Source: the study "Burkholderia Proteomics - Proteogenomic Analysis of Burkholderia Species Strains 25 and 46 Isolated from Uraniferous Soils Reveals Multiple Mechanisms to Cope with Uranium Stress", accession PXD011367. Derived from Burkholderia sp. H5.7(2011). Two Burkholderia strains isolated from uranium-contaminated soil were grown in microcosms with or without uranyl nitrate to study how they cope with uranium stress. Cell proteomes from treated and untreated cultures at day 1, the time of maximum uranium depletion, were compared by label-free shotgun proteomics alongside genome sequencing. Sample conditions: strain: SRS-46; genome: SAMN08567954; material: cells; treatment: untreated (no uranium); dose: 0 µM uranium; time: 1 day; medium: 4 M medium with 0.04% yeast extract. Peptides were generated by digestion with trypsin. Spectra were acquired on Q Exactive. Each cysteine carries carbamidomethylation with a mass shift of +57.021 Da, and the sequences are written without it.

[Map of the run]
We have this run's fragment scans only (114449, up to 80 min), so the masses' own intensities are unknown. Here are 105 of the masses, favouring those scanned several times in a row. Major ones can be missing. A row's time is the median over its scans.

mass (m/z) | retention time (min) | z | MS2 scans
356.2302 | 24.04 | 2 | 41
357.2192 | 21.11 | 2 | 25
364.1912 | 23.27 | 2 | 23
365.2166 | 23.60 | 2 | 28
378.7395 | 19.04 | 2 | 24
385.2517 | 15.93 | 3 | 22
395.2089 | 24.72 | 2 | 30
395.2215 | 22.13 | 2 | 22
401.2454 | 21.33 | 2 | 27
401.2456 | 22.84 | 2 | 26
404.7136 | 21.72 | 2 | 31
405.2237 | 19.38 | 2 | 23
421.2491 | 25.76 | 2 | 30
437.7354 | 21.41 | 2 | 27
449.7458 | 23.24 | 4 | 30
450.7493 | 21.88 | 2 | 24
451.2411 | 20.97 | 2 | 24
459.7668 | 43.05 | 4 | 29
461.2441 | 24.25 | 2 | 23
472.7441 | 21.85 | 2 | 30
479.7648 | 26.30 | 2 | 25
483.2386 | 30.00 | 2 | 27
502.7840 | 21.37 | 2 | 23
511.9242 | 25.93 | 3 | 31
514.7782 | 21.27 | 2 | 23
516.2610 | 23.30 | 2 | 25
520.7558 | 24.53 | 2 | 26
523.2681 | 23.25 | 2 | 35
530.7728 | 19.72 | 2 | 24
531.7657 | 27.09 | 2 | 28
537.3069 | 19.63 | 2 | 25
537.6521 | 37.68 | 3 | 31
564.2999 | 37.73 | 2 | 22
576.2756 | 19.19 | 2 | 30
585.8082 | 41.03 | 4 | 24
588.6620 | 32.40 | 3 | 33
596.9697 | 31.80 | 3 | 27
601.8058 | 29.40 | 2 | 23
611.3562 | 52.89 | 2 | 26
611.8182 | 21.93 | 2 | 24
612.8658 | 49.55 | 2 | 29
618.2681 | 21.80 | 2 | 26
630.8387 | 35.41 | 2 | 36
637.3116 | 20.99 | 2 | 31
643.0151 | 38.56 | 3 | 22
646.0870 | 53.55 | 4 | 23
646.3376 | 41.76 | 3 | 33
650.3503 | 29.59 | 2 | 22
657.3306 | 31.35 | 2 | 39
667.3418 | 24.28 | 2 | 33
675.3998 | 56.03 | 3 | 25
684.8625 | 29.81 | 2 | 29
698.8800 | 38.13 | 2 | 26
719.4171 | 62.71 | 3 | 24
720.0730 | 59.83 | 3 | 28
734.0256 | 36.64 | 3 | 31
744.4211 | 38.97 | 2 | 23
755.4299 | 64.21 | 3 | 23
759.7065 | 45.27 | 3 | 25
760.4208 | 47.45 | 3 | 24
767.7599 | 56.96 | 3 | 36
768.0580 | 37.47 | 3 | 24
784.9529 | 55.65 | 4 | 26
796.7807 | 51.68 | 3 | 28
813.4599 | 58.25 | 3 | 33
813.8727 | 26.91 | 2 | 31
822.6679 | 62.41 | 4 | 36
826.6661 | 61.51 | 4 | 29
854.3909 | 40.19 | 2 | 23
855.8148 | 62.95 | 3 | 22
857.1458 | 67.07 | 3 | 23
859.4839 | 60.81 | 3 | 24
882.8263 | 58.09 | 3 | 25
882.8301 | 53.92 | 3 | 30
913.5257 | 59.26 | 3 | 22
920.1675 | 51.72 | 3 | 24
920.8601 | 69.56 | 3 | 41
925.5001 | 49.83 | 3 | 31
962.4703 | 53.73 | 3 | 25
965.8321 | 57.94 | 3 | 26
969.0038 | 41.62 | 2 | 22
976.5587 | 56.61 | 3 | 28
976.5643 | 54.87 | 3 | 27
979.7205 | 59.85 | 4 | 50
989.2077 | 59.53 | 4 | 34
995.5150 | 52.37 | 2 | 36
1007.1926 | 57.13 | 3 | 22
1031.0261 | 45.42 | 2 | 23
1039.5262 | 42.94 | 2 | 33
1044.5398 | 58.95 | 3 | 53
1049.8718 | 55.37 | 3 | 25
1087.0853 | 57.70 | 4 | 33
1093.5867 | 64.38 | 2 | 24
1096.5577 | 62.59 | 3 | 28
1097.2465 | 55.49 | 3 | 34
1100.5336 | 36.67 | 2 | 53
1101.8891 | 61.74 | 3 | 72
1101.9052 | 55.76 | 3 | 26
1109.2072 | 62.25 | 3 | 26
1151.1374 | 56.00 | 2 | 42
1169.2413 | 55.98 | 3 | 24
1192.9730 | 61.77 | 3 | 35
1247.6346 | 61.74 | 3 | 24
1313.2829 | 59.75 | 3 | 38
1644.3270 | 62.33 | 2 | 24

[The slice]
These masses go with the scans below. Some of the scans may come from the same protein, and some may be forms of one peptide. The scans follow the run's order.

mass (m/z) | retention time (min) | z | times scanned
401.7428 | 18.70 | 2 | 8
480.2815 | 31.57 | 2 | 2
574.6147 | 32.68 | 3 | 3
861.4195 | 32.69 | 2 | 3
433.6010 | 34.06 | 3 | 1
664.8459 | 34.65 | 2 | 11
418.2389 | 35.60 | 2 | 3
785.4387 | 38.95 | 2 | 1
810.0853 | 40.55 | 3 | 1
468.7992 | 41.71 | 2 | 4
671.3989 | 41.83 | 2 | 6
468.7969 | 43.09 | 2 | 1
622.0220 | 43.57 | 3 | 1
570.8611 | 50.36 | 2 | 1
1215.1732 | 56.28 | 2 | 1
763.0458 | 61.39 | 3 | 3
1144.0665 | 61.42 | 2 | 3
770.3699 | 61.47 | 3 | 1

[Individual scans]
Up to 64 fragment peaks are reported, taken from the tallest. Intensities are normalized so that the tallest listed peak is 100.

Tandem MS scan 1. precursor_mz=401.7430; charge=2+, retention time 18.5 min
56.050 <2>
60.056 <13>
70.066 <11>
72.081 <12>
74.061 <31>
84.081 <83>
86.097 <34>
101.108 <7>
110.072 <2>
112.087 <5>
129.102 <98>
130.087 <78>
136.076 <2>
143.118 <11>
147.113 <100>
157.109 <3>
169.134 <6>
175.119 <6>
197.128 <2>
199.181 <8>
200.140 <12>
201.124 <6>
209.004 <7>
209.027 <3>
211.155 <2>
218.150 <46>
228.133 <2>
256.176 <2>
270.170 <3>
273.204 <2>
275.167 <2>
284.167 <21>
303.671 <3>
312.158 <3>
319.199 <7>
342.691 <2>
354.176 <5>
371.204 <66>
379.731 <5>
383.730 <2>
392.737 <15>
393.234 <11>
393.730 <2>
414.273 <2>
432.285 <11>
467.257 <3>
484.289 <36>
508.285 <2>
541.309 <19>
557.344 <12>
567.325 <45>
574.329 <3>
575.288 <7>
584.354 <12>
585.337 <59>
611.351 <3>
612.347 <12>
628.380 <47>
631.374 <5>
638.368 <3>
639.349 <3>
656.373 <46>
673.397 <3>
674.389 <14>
Best match: RVDLTAK
Confidence in the match: near certain
Alternative assignments: none
Labelled peaks: [(147.113, "y1"), (218.150, "y2"), (319.199, "y3"), (432.285, "y4"), (256.176, "b2"), (371.204, "b3"), (484.289, "b4"), (585.337, "b5"), (656.373, "b6"), (129.102, "y1-H2O"), (130.087, "y1-NH3"), (200.140, "y2-H2O"), (201.124, "y2-NH3"), (414.273, "y4-H2O"), (354.176, "b3-NH3"), (567.325, "b5-H2O"), (284.167, "b5-H2O(2+)"), (638.368, "b6-H2O"), (639.349, "b6-NH3"), (557.344, "a5"), (628.380, "a6"), (392.737, "p-H2O(2+)"), (393.234, "p-NH3(2+)"), (72.081, "immonium V"), (74.061, "immonium T"), (84.081, "immonium K-NH3"), (86.097, "immonium L/I"), (101.108, "immonium K"), (112.087, "immonium R-NH3")]

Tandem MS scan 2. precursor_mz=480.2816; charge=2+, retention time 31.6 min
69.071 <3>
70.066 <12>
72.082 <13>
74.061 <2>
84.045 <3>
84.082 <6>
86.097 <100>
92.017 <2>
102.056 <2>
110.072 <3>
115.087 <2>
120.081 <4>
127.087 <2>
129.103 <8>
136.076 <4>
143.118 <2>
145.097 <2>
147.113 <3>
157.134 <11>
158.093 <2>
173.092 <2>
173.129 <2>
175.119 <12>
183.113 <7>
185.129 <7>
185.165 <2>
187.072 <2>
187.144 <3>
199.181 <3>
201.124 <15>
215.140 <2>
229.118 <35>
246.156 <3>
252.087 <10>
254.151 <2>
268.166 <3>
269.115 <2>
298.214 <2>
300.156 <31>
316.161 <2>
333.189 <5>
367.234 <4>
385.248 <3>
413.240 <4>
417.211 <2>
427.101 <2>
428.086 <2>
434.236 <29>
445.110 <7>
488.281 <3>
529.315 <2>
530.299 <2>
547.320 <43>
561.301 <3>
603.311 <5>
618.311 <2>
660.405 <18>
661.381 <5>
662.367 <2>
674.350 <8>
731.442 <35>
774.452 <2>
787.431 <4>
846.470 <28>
Best match: IDALLTSAR
Confidence in the match: near certain
Alternative assignments: none
Labelled peaks: [(175.119, "y1"), (246.156, "y2"), (333.189, "y3"), (434.236, "y4"), (547.320, "y5"), (660.405, "y6"), (731.442, "y7"), (846.470, "y8"), (229.118, "b2"), (300.156, "b3"), (413.240, "b4"), (158.093, "y1-NH3"), (316.161, "y3-NH3"), (417.211, "y4-NH3"), (529.315, "y5-H2O"), (530.299, "y5-NH3"), (201.124, "a2"), (157.134, "AL-CO internal"), (185.129, "AL internal"), (187.072, "DA internal"), (187.144, "LT-CO internal"), (215.140, "LT internal"), (298.214, "ALL internal"), (74.061, "immonium T"), (86.097, "immonium L/I")]

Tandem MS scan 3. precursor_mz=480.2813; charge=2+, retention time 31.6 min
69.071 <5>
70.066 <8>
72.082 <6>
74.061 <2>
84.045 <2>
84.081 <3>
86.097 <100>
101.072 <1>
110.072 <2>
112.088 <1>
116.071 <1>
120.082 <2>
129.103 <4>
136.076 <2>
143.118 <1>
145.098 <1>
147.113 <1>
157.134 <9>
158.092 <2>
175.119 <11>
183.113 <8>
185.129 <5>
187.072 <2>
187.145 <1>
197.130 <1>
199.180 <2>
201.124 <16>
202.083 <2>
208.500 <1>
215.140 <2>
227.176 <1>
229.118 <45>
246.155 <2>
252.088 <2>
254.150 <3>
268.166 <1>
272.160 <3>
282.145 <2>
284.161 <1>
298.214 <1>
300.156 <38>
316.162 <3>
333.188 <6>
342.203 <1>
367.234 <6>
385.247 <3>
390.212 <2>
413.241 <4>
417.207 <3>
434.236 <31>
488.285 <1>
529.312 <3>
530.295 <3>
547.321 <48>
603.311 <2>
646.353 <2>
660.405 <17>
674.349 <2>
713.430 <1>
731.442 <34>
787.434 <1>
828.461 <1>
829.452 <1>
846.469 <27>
The same precursor as scan 2 and at about the same time. Shared peaks include that scan's y1, y2, y3, y4, y5, y6, y7 and y8.
Best match: IDALLTSAR
Confidence in the match: near certain
Alternative assignments: none
Labelled peaks: [(175.119, "y1"), (246.155, "y2"), (333.188, "y3"), (434.236, "y4"), (547.321, "y5"), (660.405, "y6"), (731.442, "y7"), (846.469, "y8"), (229.118, "b2"), (300.156, "b3"), (413.241, "b4"), (158.092, "y1-NH3"), (316.162, "y3-NH3"), (417.207, "y4-NH3"), (529.312, "y5-H2O"), (530.295, "y5-NH3"), (713.430, "y7-H2O"), (828.461, "y8-H2O"), (282.145, "b3-H2O"), (201.124, "a2"), (272.160, "a3"), (385.247, "a4"), (157.134, "AL-CO internal"), (185.129, "AL internal"), (187.072, "DA internal"), (187.145, "LT-CO internal"), (197.130, "LT-H2O internal"), (199.180, "LL-CO internal"), (215.140, "LT internal"), (227.176, "LL internal"), (298.214, "ALL internal"), (74.061, "immonium T"), (86.097, "immonium L/I"), (112.088, "immonium R-NH3")]

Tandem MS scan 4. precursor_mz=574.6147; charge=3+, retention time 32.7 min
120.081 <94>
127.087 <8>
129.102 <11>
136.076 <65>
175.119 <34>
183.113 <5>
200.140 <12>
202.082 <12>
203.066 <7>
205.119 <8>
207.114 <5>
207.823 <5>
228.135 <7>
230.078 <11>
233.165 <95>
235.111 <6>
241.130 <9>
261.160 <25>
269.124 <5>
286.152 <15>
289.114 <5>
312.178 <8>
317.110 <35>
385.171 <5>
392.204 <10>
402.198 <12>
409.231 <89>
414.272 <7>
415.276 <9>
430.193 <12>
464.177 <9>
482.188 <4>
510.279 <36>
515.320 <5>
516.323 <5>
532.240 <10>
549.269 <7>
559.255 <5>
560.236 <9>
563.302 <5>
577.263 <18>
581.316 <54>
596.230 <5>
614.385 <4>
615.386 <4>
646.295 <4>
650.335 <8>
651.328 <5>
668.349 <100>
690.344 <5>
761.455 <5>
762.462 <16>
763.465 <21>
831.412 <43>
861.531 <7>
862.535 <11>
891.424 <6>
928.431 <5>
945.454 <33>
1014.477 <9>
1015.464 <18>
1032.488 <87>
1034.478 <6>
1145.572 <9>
Best match: IFSDNIANYSATSYR
Confidence in the match: very likely
Alternative assignments: none
Labelled peaks: [(175.119, "y1"), (1032.488, "y9"), (1145.572, "y10"), (261.160, "b2"), (577.263, "b5"), (690.344, "b6"), (1014.477, "y9-H2O"), (1015.464, "y9-NH3"), (559.255, "b5-H2O"), (560.236, "b5-NH3"), (233.165, "a2"), (549.269, "a5"), (317.110, "SDN internal"), (430.193, "SDNI internal"), (464.177, "FSDN internal"), (120.081, "immonium F"), (136.076, "immonium Y")]

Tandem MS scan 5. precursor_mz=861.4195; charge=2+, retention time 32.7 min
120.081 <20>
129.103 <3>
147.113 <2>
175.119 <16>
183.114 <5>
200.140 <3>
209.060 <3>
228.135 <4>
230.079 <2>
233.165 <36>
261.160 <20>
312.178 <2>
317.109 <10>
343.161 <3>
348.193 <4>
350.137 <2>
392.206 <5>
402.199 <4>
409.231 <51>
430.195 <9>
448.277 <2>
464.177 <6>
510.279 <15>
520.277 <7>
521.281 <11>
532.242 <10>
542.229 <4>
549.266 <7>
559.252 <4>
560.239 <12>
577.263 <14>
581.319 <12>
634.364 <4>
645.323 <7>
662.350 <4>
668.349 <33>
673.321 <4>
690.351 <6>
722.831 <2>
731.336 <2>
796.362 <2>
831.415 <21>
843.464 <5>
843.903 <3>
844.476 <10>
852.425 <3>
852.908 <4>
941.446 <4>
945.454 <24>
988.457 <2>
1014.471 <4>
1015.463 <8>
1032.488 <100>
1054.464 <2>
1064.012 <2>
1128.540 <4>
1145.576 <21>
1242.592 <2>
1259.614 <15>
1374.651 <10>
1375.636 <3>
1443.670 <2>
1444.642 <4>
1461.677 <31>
The same neutral mass as scan 4, in a different charge state and at about the same time. Shared peaks include scan 4's b2, b5, b6, y1, y9 and y10.
Best match: IFSDNIANYSATSYR
Confidence in the match: very likely
Alternative assignments: none
Labelled peaks: [(175.119, "y1"), (1032.488, "y9"), (1145.576, "y10"), (1259.614, "y11"), (1374.651, "y12"), (1461.677, "y13"), (731.336, "y13(2+)"), (261.160, "b2"), (348.193, "b3"), (577.263, "b5"), (690.351, "b6"), (1014.471, "y9-H2O"), (1015.463, "y9-NH3"), (1128.540, "y10-NH3"), (1242.592, "y11-NH3"), (1443.670, "y13-H2O"), (1444.642, "y13-NH3"), (722.831, "y13-NH3(2+)"), (796.362, "y14-NH3(2+)"), (559.252, "b5-H2O"), (560.239, "b5-NH3"), (673.321, "b6-NH3"), (233.165, "a2"), (549.266, "a5"), (852.425, "p-H2O(2+)"), (852.908, "p-NH3(2+)"), (200.140, "NI-CO internal"), (228.135, "NI internal"), (230.079, "DN internal"), (317.109, "SDN internal"), (343.161, "DNI internal"), (350.137, "FSD internal"), (430.195, "SDNI internal"), (120.081, "immonium F")]

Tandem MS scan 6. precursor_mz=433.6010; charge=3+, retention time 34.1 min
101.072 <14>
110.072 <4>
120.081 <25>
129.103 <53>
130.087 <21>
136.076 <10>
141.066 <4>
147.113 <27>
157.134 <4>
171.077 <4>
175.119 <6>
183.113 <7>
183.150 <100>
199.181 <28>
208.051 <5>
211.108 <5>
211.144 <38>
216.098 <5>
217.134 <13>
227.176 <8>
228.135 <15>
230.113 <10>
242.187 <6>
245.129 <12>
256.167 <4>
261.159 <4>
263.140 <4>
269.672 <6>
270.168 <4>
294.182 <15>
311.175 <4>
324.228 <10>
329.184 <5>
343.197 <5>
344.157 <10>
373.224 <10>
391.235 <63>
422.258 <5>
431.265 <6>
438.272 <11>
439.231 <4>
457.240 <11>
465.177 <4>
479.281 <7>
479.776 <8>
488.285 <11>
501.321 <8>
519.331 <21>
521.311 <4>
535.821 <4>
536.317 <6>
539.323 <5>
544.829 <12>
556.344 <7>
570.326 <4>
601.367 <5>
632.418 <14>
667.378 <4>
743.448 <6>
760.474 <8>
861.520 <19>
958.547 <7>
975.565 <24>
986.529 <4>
Best match: PIINTQIKPFK
Confidence in the match: near certain
Alternative assignments: none
Labelled peaks: [(147.113, "y1"), (294.182, "y2"), (391.235, "y3"), (519.331, "y4"), (632.418, "y5"), (760.474, "y6"), (861.520, "y7"), (431.265, "y7(2+)"), (975.565, "y8"), (488.285, "y8(2+)"), (544.829, "y9(2+)"), (601.367, "y10(2+)"), (211.144, "b2"), (324.228, "b3"), (438.272, "b4"), (539.323, "b5"), (667.378, "b6"), (129.103, "y1-H2O"), (130.087, "y1-NH3"), (373.224, "y3-H2O"), (501.321, "y4-H2O"), (743.448, "y6-NH3"), (422.258, "y7-H2O(2+)"), (958.547, "y8-NH3"), (479.281, "y8-H2O(2+)"), (479.776, "y8-NH3(2+)"), (535.821, "y9-H2O(2+)"), (536.317, "y9-NH3(2+)"), (521.311, "b5-H2O"), (183.150, "a2"), (199.181, "II-CO internal"), (216.098, "NT internal"), (217.134, "PF-CO internal"), (227.176, "II internal"), (228.135, "IN internal"), (230.113, "TQ internal"), (242.187, "IK internal"), (245.129, "PF internal"), (329.184, "INT internal"), (343.197, "TQI internal"), (344.157, "NTQ internal"), (457.240, "INTQ internal"), (101.072, "immonium Q"), (120.081, "immonium F")]

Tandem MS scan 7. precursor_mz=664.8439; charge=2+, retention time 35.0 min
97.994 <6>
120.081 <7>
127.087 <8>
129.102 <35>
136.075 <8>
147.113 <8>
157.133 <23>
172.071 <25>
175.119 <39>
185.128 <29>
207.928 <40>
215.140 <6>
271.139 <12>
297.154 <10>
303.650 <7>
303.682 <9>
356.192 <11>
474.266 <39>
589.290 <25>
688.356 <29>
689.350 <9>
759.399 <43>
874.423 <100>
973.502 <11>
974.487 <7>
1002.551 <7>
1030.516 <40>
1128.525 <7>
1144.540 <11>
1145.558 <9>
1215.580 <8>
Best match: IANGVDAVDAIN(+0.98)R
Confidence in the match: near certain
Alternative assignments: none
Labelled peaks: [(175.119, "y1"), (474.266, "y4"), (589.290, "y5"), (688.356, "y6"), (759.399, "y7"), (874.423, "y8"), (973.502, "y9"), (1030.516, "y10"), (1144.540, "y11"), (1215.580, "y12"), (185.128, "b2"), (356.192, "b4"), (157.133, "a2"), (172.071, "NG internal"), (271.139, "NGV internal")]

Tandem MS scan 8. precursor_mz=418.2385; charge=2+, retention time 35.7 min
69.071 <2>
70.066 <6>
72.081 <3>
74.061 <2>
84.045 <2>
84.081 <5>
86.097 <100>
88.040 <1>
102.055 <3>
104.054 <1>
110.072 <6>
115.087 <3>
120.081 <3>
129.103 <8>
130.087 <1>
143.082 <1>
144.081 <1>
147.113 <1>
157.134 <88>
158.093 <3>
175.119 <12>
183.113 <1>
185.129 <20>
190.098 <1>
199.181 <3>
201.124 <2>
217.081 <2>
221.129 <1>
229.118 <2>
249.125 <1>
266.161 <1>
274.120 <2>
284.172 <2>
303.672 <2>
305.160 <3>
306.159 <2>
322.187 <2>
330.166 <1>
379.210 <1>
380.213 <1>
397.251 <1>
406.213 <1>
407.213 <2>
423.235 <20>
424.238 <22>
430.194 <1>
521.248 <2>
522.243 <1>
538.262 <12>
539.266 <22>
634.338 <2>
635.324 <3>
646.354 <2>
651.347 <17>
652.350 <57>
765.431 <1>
Best match: AILDTFR
Confidence in the match: likely
Alternative assignments: none
Labelled peaks: [(175.119, "y1"), (322.187, "y2"), (423.235, "y3"), (538.262, "y4"), (651.347, "y5"), (185.129, "b2"), (158.093, "y1-NH3"), (305.160, "y2-NH3"), (406.213, "y3-NH3"), (157.134, "a2"), (201.124, "LD-CO internal"), (217.081, "DT internal"), (221.129, "TF-CO internal"), (229.118, "LD internal"), (249.125, "TF internal"), (330.166, "LDT internal"), (74.061, "immonium T"), (86.097, "immonium L/I"), (88.040, "immonium D"), (120.081, "immonium F")]

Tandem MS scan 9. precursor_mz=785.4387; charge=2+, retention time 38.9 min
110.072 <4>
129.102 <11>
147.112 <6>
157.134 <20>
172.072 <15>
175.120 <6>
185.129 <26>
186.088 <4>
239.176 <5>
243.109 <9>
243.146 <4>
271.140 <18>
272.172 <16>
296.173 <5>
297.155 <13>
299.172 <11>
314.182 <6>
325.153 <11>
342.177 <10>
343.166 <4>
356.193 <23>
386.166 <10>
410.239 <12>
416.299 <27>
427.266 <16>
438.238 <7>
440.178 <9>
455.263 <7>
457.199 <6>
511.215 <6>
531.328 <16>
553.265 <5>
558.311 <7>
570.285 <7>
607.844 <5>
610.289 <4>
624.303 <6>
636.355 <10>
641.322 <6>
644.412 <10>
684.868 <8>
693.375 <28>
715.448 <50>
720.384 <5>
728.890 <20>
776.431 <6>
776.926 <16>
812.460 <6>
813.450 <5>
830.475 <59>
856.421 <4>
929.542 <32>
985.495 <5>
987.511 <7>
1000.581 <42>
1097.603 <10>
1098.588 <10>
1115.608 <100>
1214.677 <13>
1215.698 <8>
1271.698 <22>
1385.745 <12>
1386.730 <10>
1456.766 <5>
Compared with scan 7, this peptide measures about 241.19 Da heavier. Recurring here: scan 7's b2 and b4. Moved by the same mass: that scan's y1 to 416.299 (y3 here), y4 to 715.448 (y6 here), y5 to 830.475 (y7 here), y6 to 929.542 (y8 here), y7 to 1000.581 (y9 here).
Best match: IANGVDAVDAIN(+0.98)RLK
Confidence in the match: near certain
Alternative assignments: none
Labelled peaks: [(147.112, "y1"), (416.299, "y3"), (531.328, "y4"), (644.412, "y5"), (715.448, "y6"), (830.475, "y7"), (929.542, "y8"), (1000.581, "y9"), (1115.608, "y10"), (558.311, "y10(2+)"), (1214.677, "y11"), (607.844, "y11(2+)"), (1271.698, "y12"), (636.355, "y12(2+)"), (1385.745, "y13"), (693.375, "y13(2+)"), (1456.766, "y14"), (728.890, "y14(2+)"), (185.129, "b2"), (299.172, "b3"), (356.193, "b4"), (455.263, "b5"), (570.285, "b6"), (641.322, "b7"), (129.102, "y1-H2O"), (812.460, "y7-H2O"), (813.450, "y7-NH3"), (1097.603, "y10-H2O"), (1098.588, "y10-NH3"), (684.868, "y13-NH3(2+)"), (720.384, "y14-NH3(2+)"), (438.238, "b5-NH3"), (553.265, "b6-NH3"), (624.303, "b7-NH3"), (157.134, "a2"), (427.266, "a5"), (776.431, "p-H2O(2+)"), (776.926, "p-NH3(2+)"), (172.072, "NG internal"), (186.088, "AN internal"), (243.109, "ANG internal"), (271.140, "NGV internal"), (342.177, "ANGV internal"), (386.166, "NGVD internal")]

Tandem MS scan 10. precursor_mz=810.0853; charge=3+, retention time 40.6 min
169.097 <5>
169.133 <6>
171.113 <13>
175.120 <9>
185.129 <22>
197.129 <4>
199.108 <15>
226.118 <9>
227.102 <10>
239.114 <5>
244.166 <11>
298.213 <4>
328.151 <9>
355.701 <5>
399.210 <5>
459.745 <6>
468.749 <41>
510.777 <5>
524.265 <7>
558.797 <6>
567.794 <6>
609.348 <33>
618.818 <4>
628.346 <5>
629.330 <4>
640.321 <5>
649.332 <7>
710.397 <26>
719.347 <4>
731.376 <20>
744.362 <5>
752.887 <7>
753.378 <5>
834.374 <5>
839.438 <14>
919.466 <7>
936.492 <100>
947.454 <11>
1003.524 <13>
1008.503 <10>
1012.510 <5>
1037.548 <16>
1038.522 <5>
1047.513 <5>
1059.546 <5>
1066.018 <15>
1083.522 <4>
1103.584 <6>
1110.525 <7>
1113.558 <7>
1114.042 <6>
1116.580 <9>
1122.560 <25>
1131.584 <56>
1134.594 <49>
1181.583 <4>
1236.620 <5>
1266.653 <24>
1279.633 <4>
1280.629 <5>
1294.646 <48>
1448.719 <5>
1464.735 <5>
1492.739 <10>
Best match: AILDTFRDAQYPTPETPLSHR
Confidence in the match: likely
Alternative assignments: AILDTFRDAQYPTPETPISHR, long shot
These differ only by I and L, which have the same mass.
Labelled peaks for the first candidate: [(175.120, "y1"), (399.210, "y3"), (609.348, "y5"), (710.397, "y6"), (355.701, "y6(2+)"), (839.438, "y7"), (936.492, "y8"), (468.749, "y8(2+)"), (1037.548, "y9"), (1134.594, "y10"), (567.794, "y10(2+)"), (649.332, "y11(2+)"), (1008.503, "y17(2+)"), (1066.018, "y18(2+)"), (1122.560, "y19(2+)"), (185.129, "b2"), (298.213, "b3"), (1003.524, "b9"), (1131.584, "b10"), (1294.646, "b11"), (1492.739, "b13"), (919.466, "y8-NH3"), (459.745, "y8-H2O(2+)"), (1116.580, "y10-H2O"), (558.797, "y10-H2O(2+)"), (1280.629, "y11-NH3"), (640.321, "y11-H2O(2+)"), (1114.042, "y19-NH3(2+)"), (1103.584, "a10"), (1266.653, "a11"), (171.113, "PT-CO internal"), (199.108, "PT internal"), (227.102, "PE internal"), (328.151, "TPE internal")]

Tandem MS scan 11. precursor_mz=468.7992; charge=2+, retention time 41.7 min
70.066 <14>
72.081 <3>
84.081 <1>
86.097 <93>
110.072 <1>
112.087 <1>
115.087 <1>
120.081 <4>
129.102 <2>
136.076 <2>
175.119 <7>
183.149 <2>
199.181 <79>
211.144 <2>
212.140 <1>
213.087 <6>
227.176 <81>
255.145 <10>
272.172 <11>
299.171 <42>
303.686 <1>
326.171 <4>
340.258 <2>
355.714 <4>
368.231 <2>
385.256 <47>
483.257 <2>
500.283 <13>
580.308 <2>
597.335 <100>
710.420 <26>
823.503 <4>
Best match: LLLPDIPR
Confidence in the match: near certain
Alternative assignments: none
Labelled peaks: [(175.119, "y1"), (272.172, "y2"), (385.256, "y3"), (500.283, "y4"), (597.335, "y5"), (299.171, "y5(2+)"), (710.420, "y6"), (355.714, "y6(2+)"), (823.503, "y7"), (227.176, "b2"), (340.258, "b3"), (255.145, "y2-NH3"), (368.231, "y3-NH3"), (483.257, "y4-NH3"), (580.308, "y5-NH3"), (199.181, "a2"), (183.149, "LP-CO internal"), (211.144, "LP internal"), (213.087, "PD internal"), (326.171, "LPD internal"), (70.066, "immonium P"), (86.097, "immonium L/I"), (112.087, "immonium R-NH3")]

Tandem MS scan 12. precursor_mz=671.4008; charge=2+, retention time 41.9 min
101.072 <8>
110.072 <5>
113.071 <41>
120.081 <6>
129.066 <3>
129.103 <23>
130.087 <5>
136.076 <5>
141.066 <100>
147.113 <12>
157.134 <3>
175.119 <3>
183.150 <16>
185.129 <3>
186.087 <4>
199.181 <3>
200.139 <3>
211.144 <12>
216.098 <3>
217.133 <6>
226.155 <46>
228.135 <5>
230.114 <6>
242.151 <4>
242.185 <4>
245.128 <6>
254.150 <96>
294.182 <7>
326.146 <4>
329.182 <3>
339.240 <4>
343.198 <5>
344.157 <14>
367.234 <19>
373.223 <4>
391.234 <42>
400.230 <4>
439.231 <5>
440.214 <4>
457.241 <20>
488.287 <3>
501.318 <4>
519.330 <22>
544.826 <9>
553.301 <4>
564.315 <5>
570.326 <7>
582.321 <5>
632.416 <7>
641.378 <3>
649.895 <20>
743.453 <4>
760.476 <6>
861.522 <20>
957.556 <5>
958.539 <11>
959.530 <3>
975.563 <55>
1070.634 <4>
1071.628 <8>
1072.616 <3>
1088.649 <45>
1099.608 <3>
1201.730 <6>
Against scan 6, this peptide measures about 43.01 Da heavier. Shared peaks include that scan's y3, y4, y5, y6, y7, y8, y8(2+) and y9(2+). Shifted by that mass: scan 6's b2 to 254.150, b3 to 367.234, b5 to 582.321.
Best match: (+43.01)-PIINTQIKPFK
Confidence in the match: likely
Alternative assignments: none
Labelled peaks: [(147.113, "y1"), (294.182, "y2"), (391.234, "y3"), (519.330, "y4"), (632.416, "y5"), (760.476, "y6"), (861.522, "y7"), (975.563, "y8"), (488.287, "y8(2+)"), (1088.649, "y9"), (544.826, "y9(2+)"), (1201.730, "y10"), (141.066, "b1"), (254.150, "b2"), (367.234, "b3"), (582.321, "b5"), (129.103, "y1-H2O"), (130.087, "y1-NH3"), (373.223, "y3-H2O"), (501.318, "y4-H2O"), (743.453, "y6-NH3"), (957.556, "y8-H2O"), (958.539, "y8-NH3"), (1070.634, "y9-H2O"), (1071.628, "y9-NH3"), (564.315, "b5-H2O"), (113.071, "a1"), (226.155, "a2"), (339.240, "a3"), (200.139, "IN-CO internal"), (216.098, "NT internal"), (217.133, "PF-CO internal"), (228.135, "IN internal"), (230.114, "TQ internal"), (242.151, "QI internal"), (242.185, "IK internal"), (245.128, "PF internal"), (326.146, "NTQ-H2O internal"), (329.182, "INT internal"), (343.198, "TQI internal"), (344.157, "NTQ internal"), (457.241, "INTQ internal"), (101.072, "immonium Q"), (120.081, "immonium F")]

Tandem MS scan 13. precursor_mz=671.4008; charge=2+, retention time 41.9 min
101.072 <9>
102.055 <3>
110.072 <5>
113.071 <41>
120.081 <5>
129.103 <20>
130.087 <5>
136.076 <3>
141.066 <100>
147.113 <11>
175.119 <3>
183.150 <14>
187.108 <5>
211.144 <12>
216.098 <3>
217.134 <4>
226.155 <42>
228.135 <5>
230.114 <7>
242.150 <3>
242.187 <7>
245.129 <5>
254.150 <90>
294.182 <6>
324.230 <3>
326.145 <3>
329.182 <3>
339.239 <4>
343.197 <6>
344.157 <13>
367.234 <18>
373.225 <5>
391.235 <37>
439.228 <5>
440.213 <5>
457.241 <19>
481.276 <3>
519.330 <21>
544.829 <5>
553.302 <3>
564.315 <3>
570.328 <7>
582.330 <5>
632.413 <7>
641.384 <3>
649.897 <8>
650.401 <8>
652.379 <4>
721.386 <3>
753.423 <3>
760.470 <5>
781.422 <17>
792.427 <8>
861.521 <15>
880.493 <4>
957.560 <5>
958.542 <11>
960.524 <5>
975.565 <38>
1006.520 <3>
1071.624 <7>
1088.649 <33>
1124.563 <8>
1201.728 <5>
Relative to scan 6, this peptide measures about 43.01 Da heavier. Shared peaks include scan 6's y2, y3, y4, y5, y6, y7, y8 and y9(2+). Moved by the same mass: that scan's b2 to 254.150, b3 to 367.234, b4 to 481.276, b5 to 582.330.
Best match: (+43.01)-PIINTQIKPFK
Confidence in the match: very likely
Alternative assignments: none
Labelled peaks: [(147.113, "y1"), (294.182, "y2"), (391.235, "y3"), (519.330, "y4"), (632.413, "y5"), (760.470, "y6"), (861.521, "y7"), (975.565, "y8"), (1088.649, "y9"), (544.829, "y9(2+)"), (1201.728, "y10"), (141.066, "b1"), (254.150, "b2"), (367.234, "b3"), (481.276, "b4"), (582.330, "b5"), (129.103, "y1-H2O"), (130.087, "y1-NH3"), (373.225, "y3-H2O"), (957.560, "y8-H2O"), (958.542, "y8-NH3"), (1071.624, "y9-NH3"), (564.315, "b5-H2O"), (113.071, "a1"), (226.155, "a2"), (339.239, "a3"), (216.098, "NT internal"), (217.134, "PF-CO internal"), (228.135, "IN internal"), (230.114, "TQ internal"), (242.150, "QI internal"), (242.187, "IK internal"), (245.129, "PF internal"), (326.145, "NTQ-H2O internal"), (329.182, "INT internal"), (343.197, "TQI internal"), (344.157, "NTQ internal"), (457.241, "INTQ internal"), (101.072, "immonium Q"), (120.081, "immonium F")]

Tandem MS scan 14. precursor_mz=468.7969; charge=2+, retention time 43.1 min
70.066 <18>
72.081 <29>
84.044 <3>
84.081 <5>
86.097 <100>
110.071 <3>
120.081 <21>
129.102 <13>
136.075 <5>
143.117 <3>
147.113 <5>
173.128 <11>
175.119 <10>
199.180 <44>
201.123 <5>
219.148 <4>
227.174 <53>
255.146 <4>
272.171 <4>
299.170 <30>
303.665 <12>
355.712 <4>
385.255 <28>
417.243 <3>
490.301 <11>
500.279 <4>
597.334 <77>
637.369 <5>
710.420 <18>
Same precursor as scan 11. The peaks in common include that scan's y1, y2, y3, y4, y5, y5(2+), y6 and y6(2+).
Best match: LLLPDIPR
Confidence in the match: near certain
Alternative assignments: none
Labelled peaks: [(175.119, "y1"), (272.171, "y2"), (385.255, "y3"), (500.279, "y4"), (597.334, "y5"), (299.170, "y5(2+)"), (710.420, "y6"), (355.712, "y6(2+)"), (227.174, "b2"), (255.146, "y2-NH3"), (199.180, "a2"), (70.066, "immonium P"), (86.097, "immonium L/I")]

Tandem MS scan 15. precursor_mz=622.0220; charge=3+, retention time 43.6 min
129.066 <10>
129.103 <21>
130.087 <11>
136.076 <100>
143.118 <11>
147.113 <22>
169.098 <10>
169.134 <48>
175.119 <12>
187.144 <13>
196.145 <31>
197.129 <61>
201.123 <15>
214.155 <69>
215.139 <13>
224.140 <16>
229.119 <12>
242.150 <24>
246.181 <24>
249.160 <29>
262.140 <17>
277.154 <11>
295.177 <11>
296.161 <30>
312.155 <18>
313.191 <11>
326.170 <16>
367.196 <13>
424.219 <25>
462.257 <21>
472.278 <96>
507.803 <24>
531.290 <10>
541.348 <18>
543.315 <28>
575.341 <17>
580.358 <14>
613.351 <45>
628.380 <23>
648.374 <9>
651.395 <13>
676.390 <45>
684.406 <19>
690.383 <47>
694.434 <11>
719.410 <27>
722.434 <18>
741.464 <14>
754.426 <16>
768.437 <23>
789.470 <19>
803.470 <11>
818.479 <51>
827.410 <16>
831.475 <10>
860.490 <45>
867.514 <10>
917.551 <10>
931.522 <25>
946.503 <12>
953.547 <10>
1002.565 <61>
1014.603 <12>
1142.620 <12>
Best match: not identified
Seems to contain ions of: QIAAGIFAPLDK [z=2] - y1 147.113, b2 242.150, y2 262.140, y4 472.278, y5 543.315, y6 690.383, y7 803.470, y8 860.490, y9 931.522, y10 1002.565

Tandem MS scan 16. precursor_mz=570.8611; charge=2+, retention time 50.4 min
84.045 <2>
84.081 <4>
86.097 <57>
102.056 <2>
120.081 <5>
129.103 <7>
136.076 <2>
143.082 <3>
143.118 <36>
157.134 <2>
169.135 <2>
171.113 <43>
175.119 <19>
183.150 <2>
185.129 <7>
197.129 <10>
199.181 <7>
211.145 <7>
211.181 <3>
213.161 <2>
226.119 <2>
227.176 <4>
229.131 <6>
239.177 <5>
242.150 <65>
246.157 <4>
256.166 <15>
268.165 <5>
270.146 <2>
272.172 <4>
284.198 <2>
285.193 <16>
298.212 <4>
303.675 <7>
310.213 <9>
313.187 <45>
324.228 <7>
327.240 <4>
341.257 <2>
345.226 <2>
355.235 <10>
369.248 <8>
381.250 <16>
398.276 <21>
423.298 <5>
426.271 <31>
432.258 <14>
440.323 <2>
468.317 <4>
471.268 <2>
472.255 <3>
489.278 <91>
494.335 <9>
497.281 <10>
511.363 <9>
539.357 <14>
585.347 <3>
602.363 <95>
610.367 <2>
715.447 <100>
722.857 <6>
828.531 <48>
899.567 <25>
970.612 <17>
Best match: GLAALLIGSVAR
Confidence in the match: near certain
Alternative assignments: none
Labelled peaks: [(175.119, "y1"), (246.157, "y2"), (345.226, "y3"), (432.258, "y4"), (489.278, "y5"), (602.363, "y6"), (715.447, "y7"), (828.531, "y8"), (899.567, "y9"), (970.612, "y10"), (171.113, "b2"), (242.150, "b3"), (313.187, "b4"), (426.271, "b5"), (539.357, "b6"), (229.131, "y2-NH3"), (471.268, "y5-H2O"), (472.255, "y5-NH3"), (143.118, "a2"), (285.193, "a4"), (398.276, "a5"), (511.363, "a6"), (143.082, "AA internal"), (157.134, "LA-CO internal"), (185.129, "LA internal"), (199.181, "LL-CO internal"), (227.176, "LL internal"), (256.166, "LAA internal"), (284.198, "LIG internal"), (298.212, "ALL internal"), (369.248, "LAAL internal"), (86.097, "immonium L/I")]

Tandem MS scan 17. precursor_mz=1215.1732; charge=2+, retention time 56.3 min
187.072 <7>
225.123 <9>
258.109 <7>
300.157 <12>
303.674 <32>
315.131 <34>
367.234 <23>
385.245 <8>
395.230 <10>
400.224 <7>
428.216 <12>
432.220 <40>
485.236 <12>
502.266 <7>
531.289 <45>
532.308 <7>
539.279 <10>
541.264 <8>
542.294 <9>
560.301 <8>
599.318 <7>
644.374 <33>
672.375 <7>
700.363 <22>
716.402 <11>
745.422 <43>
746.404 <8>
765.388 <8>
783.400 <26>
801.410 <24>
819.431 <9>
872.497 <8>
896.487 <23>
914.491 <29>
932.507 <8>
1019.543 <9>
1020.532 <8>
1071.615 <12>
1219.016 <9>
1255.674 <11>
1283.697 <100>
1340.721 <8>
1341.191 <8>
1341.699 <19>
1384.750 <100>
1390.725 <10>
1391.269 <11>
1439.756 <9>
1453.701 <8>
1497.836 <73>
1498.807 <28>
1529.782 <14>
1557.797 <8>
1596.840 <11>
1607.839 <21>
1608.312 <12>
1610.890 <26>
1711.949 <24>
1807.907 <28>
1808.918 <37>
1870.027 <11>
Best match: unknown

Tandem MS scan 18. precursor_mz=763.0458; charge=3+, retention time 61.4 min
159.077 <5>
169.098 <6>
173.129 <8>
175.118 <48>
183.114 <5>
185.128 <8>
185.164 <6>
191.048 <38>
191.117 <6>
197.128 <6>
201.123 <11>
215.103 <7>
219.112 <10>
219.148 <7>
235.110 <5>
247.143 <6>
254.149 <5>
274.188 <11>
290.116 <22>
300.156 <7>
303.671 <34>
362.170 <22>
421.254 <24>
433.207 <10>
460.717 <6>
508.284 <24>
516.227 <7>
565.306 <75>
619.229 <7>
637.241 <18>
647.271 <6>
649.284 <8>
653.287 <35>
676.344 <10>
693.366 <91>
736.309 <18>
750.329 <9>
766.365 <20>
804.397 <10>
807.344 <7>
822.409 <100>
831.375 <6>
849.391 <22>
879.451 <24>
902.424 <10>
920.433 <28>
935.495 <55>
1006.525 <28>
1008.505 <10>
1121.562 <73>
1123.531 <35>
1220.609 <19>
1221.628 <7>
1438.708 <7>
Best match: ISAEDYAVAFVDALEQGSFVR
Confidence in the match: near certain
Alternative assignments: none
Labelled peaks: [(175.118, "y1"), (274.188, "y2"), (421.254, "y3"), (508.284, "y4"), (565.306, "y5"), (693.366, "y6"), (822.409, "y7"), (935.495, "y8"), (1006.525, "y9"), (1121.562, "y10"), (1220.609, "y11"), (1438.708, "y13"), (201.123, "b2"), (516.227, "b5"), (750.329, "b7"), (849.391, "b8"), (920.433, "b9"), (676.344, "y6-NH3"), (804.397, "y7-H2O"), (183.114, "b2-H2O"), (254.149, "b3-H2O"), (831.375, "b8-H2O"), (902.424, "b9-H2O"), (173.129, "a2"), (159.077, "SA internal"), (185.128, "AL internal"), (191.117, "AF-CO internal"), (215.103, "VD internal"), (219.112, "AF internal"), (219.148, "FV-CO internal"), (247.143, "FV internal"), (300.156, "DAL internal"), (362.170, "FVD internal"), (433.207, "AFVD internal")]

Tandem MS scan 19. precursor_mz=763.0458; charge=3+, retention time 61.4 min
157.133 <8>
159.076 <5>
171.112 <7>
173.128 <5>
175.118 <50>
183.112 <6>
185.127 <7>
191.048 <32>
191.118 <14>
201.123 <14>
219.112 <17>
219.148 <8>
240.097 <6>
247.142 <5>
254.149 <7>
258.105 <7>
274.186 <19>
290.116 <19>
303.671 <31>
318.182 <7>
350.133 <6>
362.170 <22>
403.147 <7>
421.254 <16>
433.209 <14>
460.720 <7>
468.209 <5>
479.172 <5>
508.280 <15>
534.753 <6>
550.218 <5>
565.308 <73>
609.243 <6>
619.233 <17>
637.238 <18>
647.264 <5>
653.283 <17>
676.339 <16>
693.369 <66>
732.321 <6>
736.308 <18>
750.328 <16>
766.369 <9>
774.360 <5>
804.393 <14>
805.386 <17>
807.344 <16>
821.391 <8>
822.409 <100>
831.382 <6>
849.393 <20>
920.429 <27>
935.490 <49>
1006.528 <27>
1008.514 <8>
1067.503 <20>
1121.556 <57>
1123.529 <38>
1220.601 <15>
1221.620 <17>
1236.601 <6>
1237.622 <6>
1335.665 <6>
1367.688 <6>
The same precursor as scan 18 and at about the same time. The peaks in common include that scan's y3, y4, y5, y6, y7, y8, y9 and y10.
Best match: ISAEDYAVAFVDALEQGSFVR
Confidence in the match: near certain
Alternative assignments: none
Labelled peaks: [(175.118, "y1"), (274.186, "y2"), (421.254, "y3"), (508.280, "y4"), (565.308, "y5"), (693.369, "y6"), (822.409, "y7"), (935.490, "y8"), (1006.528, "y9"), (1121.556, "y10"), (1367.688, "y12"), (201.123, "b2"), (750.328, "b7"), (849.393, "b8"), (920.429, "b9"), (1067.503, "b10"), (676.339, "y6-NH3"), (804.393, "y7-H2O"), (805.386, "y7-NH3"), (183.112, "b2-H2O"), (254.149, "b3-H2O"), (732.321, "b7-H2O"), (831.382, "b8-H2O"), (173.128, "a2"), (157.133, "AL-CO internal"), (159.076, "SA internal"), (171.112, "AV internal"), (185.127, "AL internal"), (191.118, "AF-CO internal"), (219.112, "AF internal"), (219.148, "FV-CO internal"), (240.097, "EQ-H2O internal"), (247.142, "FV internal"), (258.105, "EQ internal"), (318.182, "VAF internal"), (350.133, "DYA internal"), (362.170, "FVD internal"), (403.147, "SAED internal"), (433.209, "AFVD internal"), (479.172, "AEDY internal")]

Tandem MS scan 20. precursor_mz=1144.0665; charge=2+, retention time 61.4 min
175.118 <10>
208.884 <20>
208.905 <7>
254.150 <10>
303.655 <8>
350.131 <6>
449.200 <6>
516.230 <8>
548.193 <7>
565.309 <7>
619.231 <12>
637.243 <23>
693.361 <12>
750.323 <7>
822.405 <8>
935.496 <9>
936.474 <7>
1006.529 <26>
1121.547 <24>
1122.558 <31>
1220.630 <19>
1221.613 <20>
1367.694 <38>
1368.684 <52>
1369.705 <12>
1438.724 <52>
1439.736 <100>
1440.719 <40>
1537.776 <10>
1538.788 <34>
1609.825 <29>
The same neutral mass as scan 18, at another charge and at about the same time. Shared peaks include that scan's y5, y6, y7, y8, y9, y10, y11 and y13.
Best match: ISAEDYAVAFVDALEQGSFVR
Confidence in the match: near certain
Alternative assignments: none
Labelled peaks: [(175.118, "y1"), (565.309, "y5"), (693.361, "y6"), (822.405, "y7"), (935.496, "y8"), (1006.529, "y9"), (1121.547, "y10"), (1220.630, "y11"), (1367.694, "y12"), (1438.724, "y13"), (1537.776, "y14"), (516.230, "b5"), (750.323, "b7"), (254.150, "b3-H2O"), (350.131, "DYA internal"), (449.200, "DYAV internal"), (1122.558, "y10+i")]

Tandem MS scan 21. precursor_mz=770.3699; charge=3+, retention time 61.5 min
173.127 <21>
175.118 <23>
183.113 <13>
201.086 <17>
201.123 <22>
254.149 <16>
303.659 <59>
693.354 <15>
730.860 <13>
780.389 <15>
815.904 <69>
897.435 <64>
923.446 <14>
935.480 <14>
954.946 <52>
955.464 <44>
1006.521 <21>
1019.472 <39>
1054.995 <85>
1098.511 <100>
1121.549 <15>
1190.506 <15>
Relative to scan 20, this peptide measures about 21.97 Da heavier. Recurring here: that scan's y1, y6, y8 and y9.
Best match: ISAEDYAVAFVDALEQGSFVR + a sodium ion in place of a proton (+21.982 Da) (site open)
Confidence in the match: very likely
Alternative assignments: none
Labelled peaks: [(175.118, "y1"), (693.354, "y6"), (935.480, "y8"), (1006.521, "y9"), (730.860, "y13(2+)"), (780.389, "y14(2+)"), (815.904, "y15(2+)"), (897.435, "y16(2+)"), (954.946, "y17(2+)"), (1019.472, "y18(2+)"), (1054.995, "y19(2+)"), (1098.511, "y20(2+)"), (201.123, "b2"), (183.113, "b2-H2O"), (254.149, "b3-H2O"), (173.127, "a2"), (201.086, "AE internal")]

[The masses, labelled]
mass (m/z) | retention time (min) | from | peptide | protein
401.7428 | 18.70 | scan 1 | RVDLTAK | Small-conductance mechanosensitive channel (A0AAQ0JGS0)
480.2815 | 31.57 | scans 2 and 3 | IDALLTSAR | Universal stress protein UspA (A0A1B4Q4I5)
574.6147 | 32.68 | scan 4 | IFSDNIANYSATSYR | Small-conductance mechanosensitive channel (A0AAQ0JGS0)
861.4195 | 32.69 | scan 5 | IFSDNIANYSATSYR | Small-conductance mechanosensitive channel (A0AAQ0JGS0)
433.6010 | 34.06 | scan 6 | PIINTQIKPFK | ahpC
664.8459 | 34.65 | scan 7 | IANGVDAVDAIN(+0.98)R | Small-conductance mechanosensitive channel (A0AAQ0JGS0)
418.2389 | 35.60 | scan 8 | AILDTFR (uncertain) | a variant or close relative of Small-conductance mechanosensitive channel (A0AAQ0JGS0), if the peptide is right
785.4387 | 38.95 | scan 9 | IANGVDAVDAIN(+0.98)RLK | Small-conductance mechanosensitive channel (A0AAQ0JGS0)
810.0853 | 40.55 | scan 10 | AILDTFRDAQYPTPETPLSHR (I or L uncertain) | a variant or close relative of Small-conductance mechanosensitive channel (A0AAQ0JGS0)
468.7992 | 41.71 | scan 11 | LLLPDIPR | Universal stress protein UspA (A0A1B4Q4I5)
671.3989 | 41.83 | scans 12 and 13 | (+43.01)-PIINTQIKPFK | ahpC
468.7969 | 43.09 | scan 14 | LLLPDIPR | Universal stress protein UspA (A0A1B4Q4I5)
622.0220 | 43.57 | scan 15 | unassigned | -
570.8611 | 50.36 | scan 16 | GLAALLIGSVAR | Universal stress protein UspA (A0A1B4Q4I5)
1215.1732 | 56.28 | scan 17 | unassigned | -
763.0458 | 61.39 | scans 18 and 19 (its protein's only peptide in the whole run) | ISAEDYAVAFVDALEQGSFVR | 3-beta hydroxysteroid dehydrogenase (A0A103UB55) (rests on one peptide)
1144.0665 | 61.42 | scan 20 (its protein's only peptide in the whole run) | ISAEDYAVAFVDALEQGSFVR | 3-beta hydroxysteroid dehydrogenase (A0A103UB55) (rests on one peptide)
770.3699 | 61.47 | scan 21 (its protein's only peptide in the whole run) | ISAEDYAVAFVDALEQGSFVR with a sodium ion in place of a proton (+21.982 Da); the site is not settled | 3-beta hydroxysteroid dehydrogenase (A0A103UB55) (rests on one peptide)

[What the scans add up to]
- Scans 1, 4, 5, 7, 9 and 10: 5 peptides of Small-conductance mechanosensitive channel (DPR02_29805, A0AAQ0JGS0, Burkholderia cepacia) or of its close relatives. Scan 8 may belong here too.
- Scans 2, 3, 11, 14 and 16: 3 peptides of Universal stress protein UspA (WT26_27885, A0A1B4Q4I5, Burkholderia cepacia). These scans cover residues 51-67 and 283-294 of its 311 residues.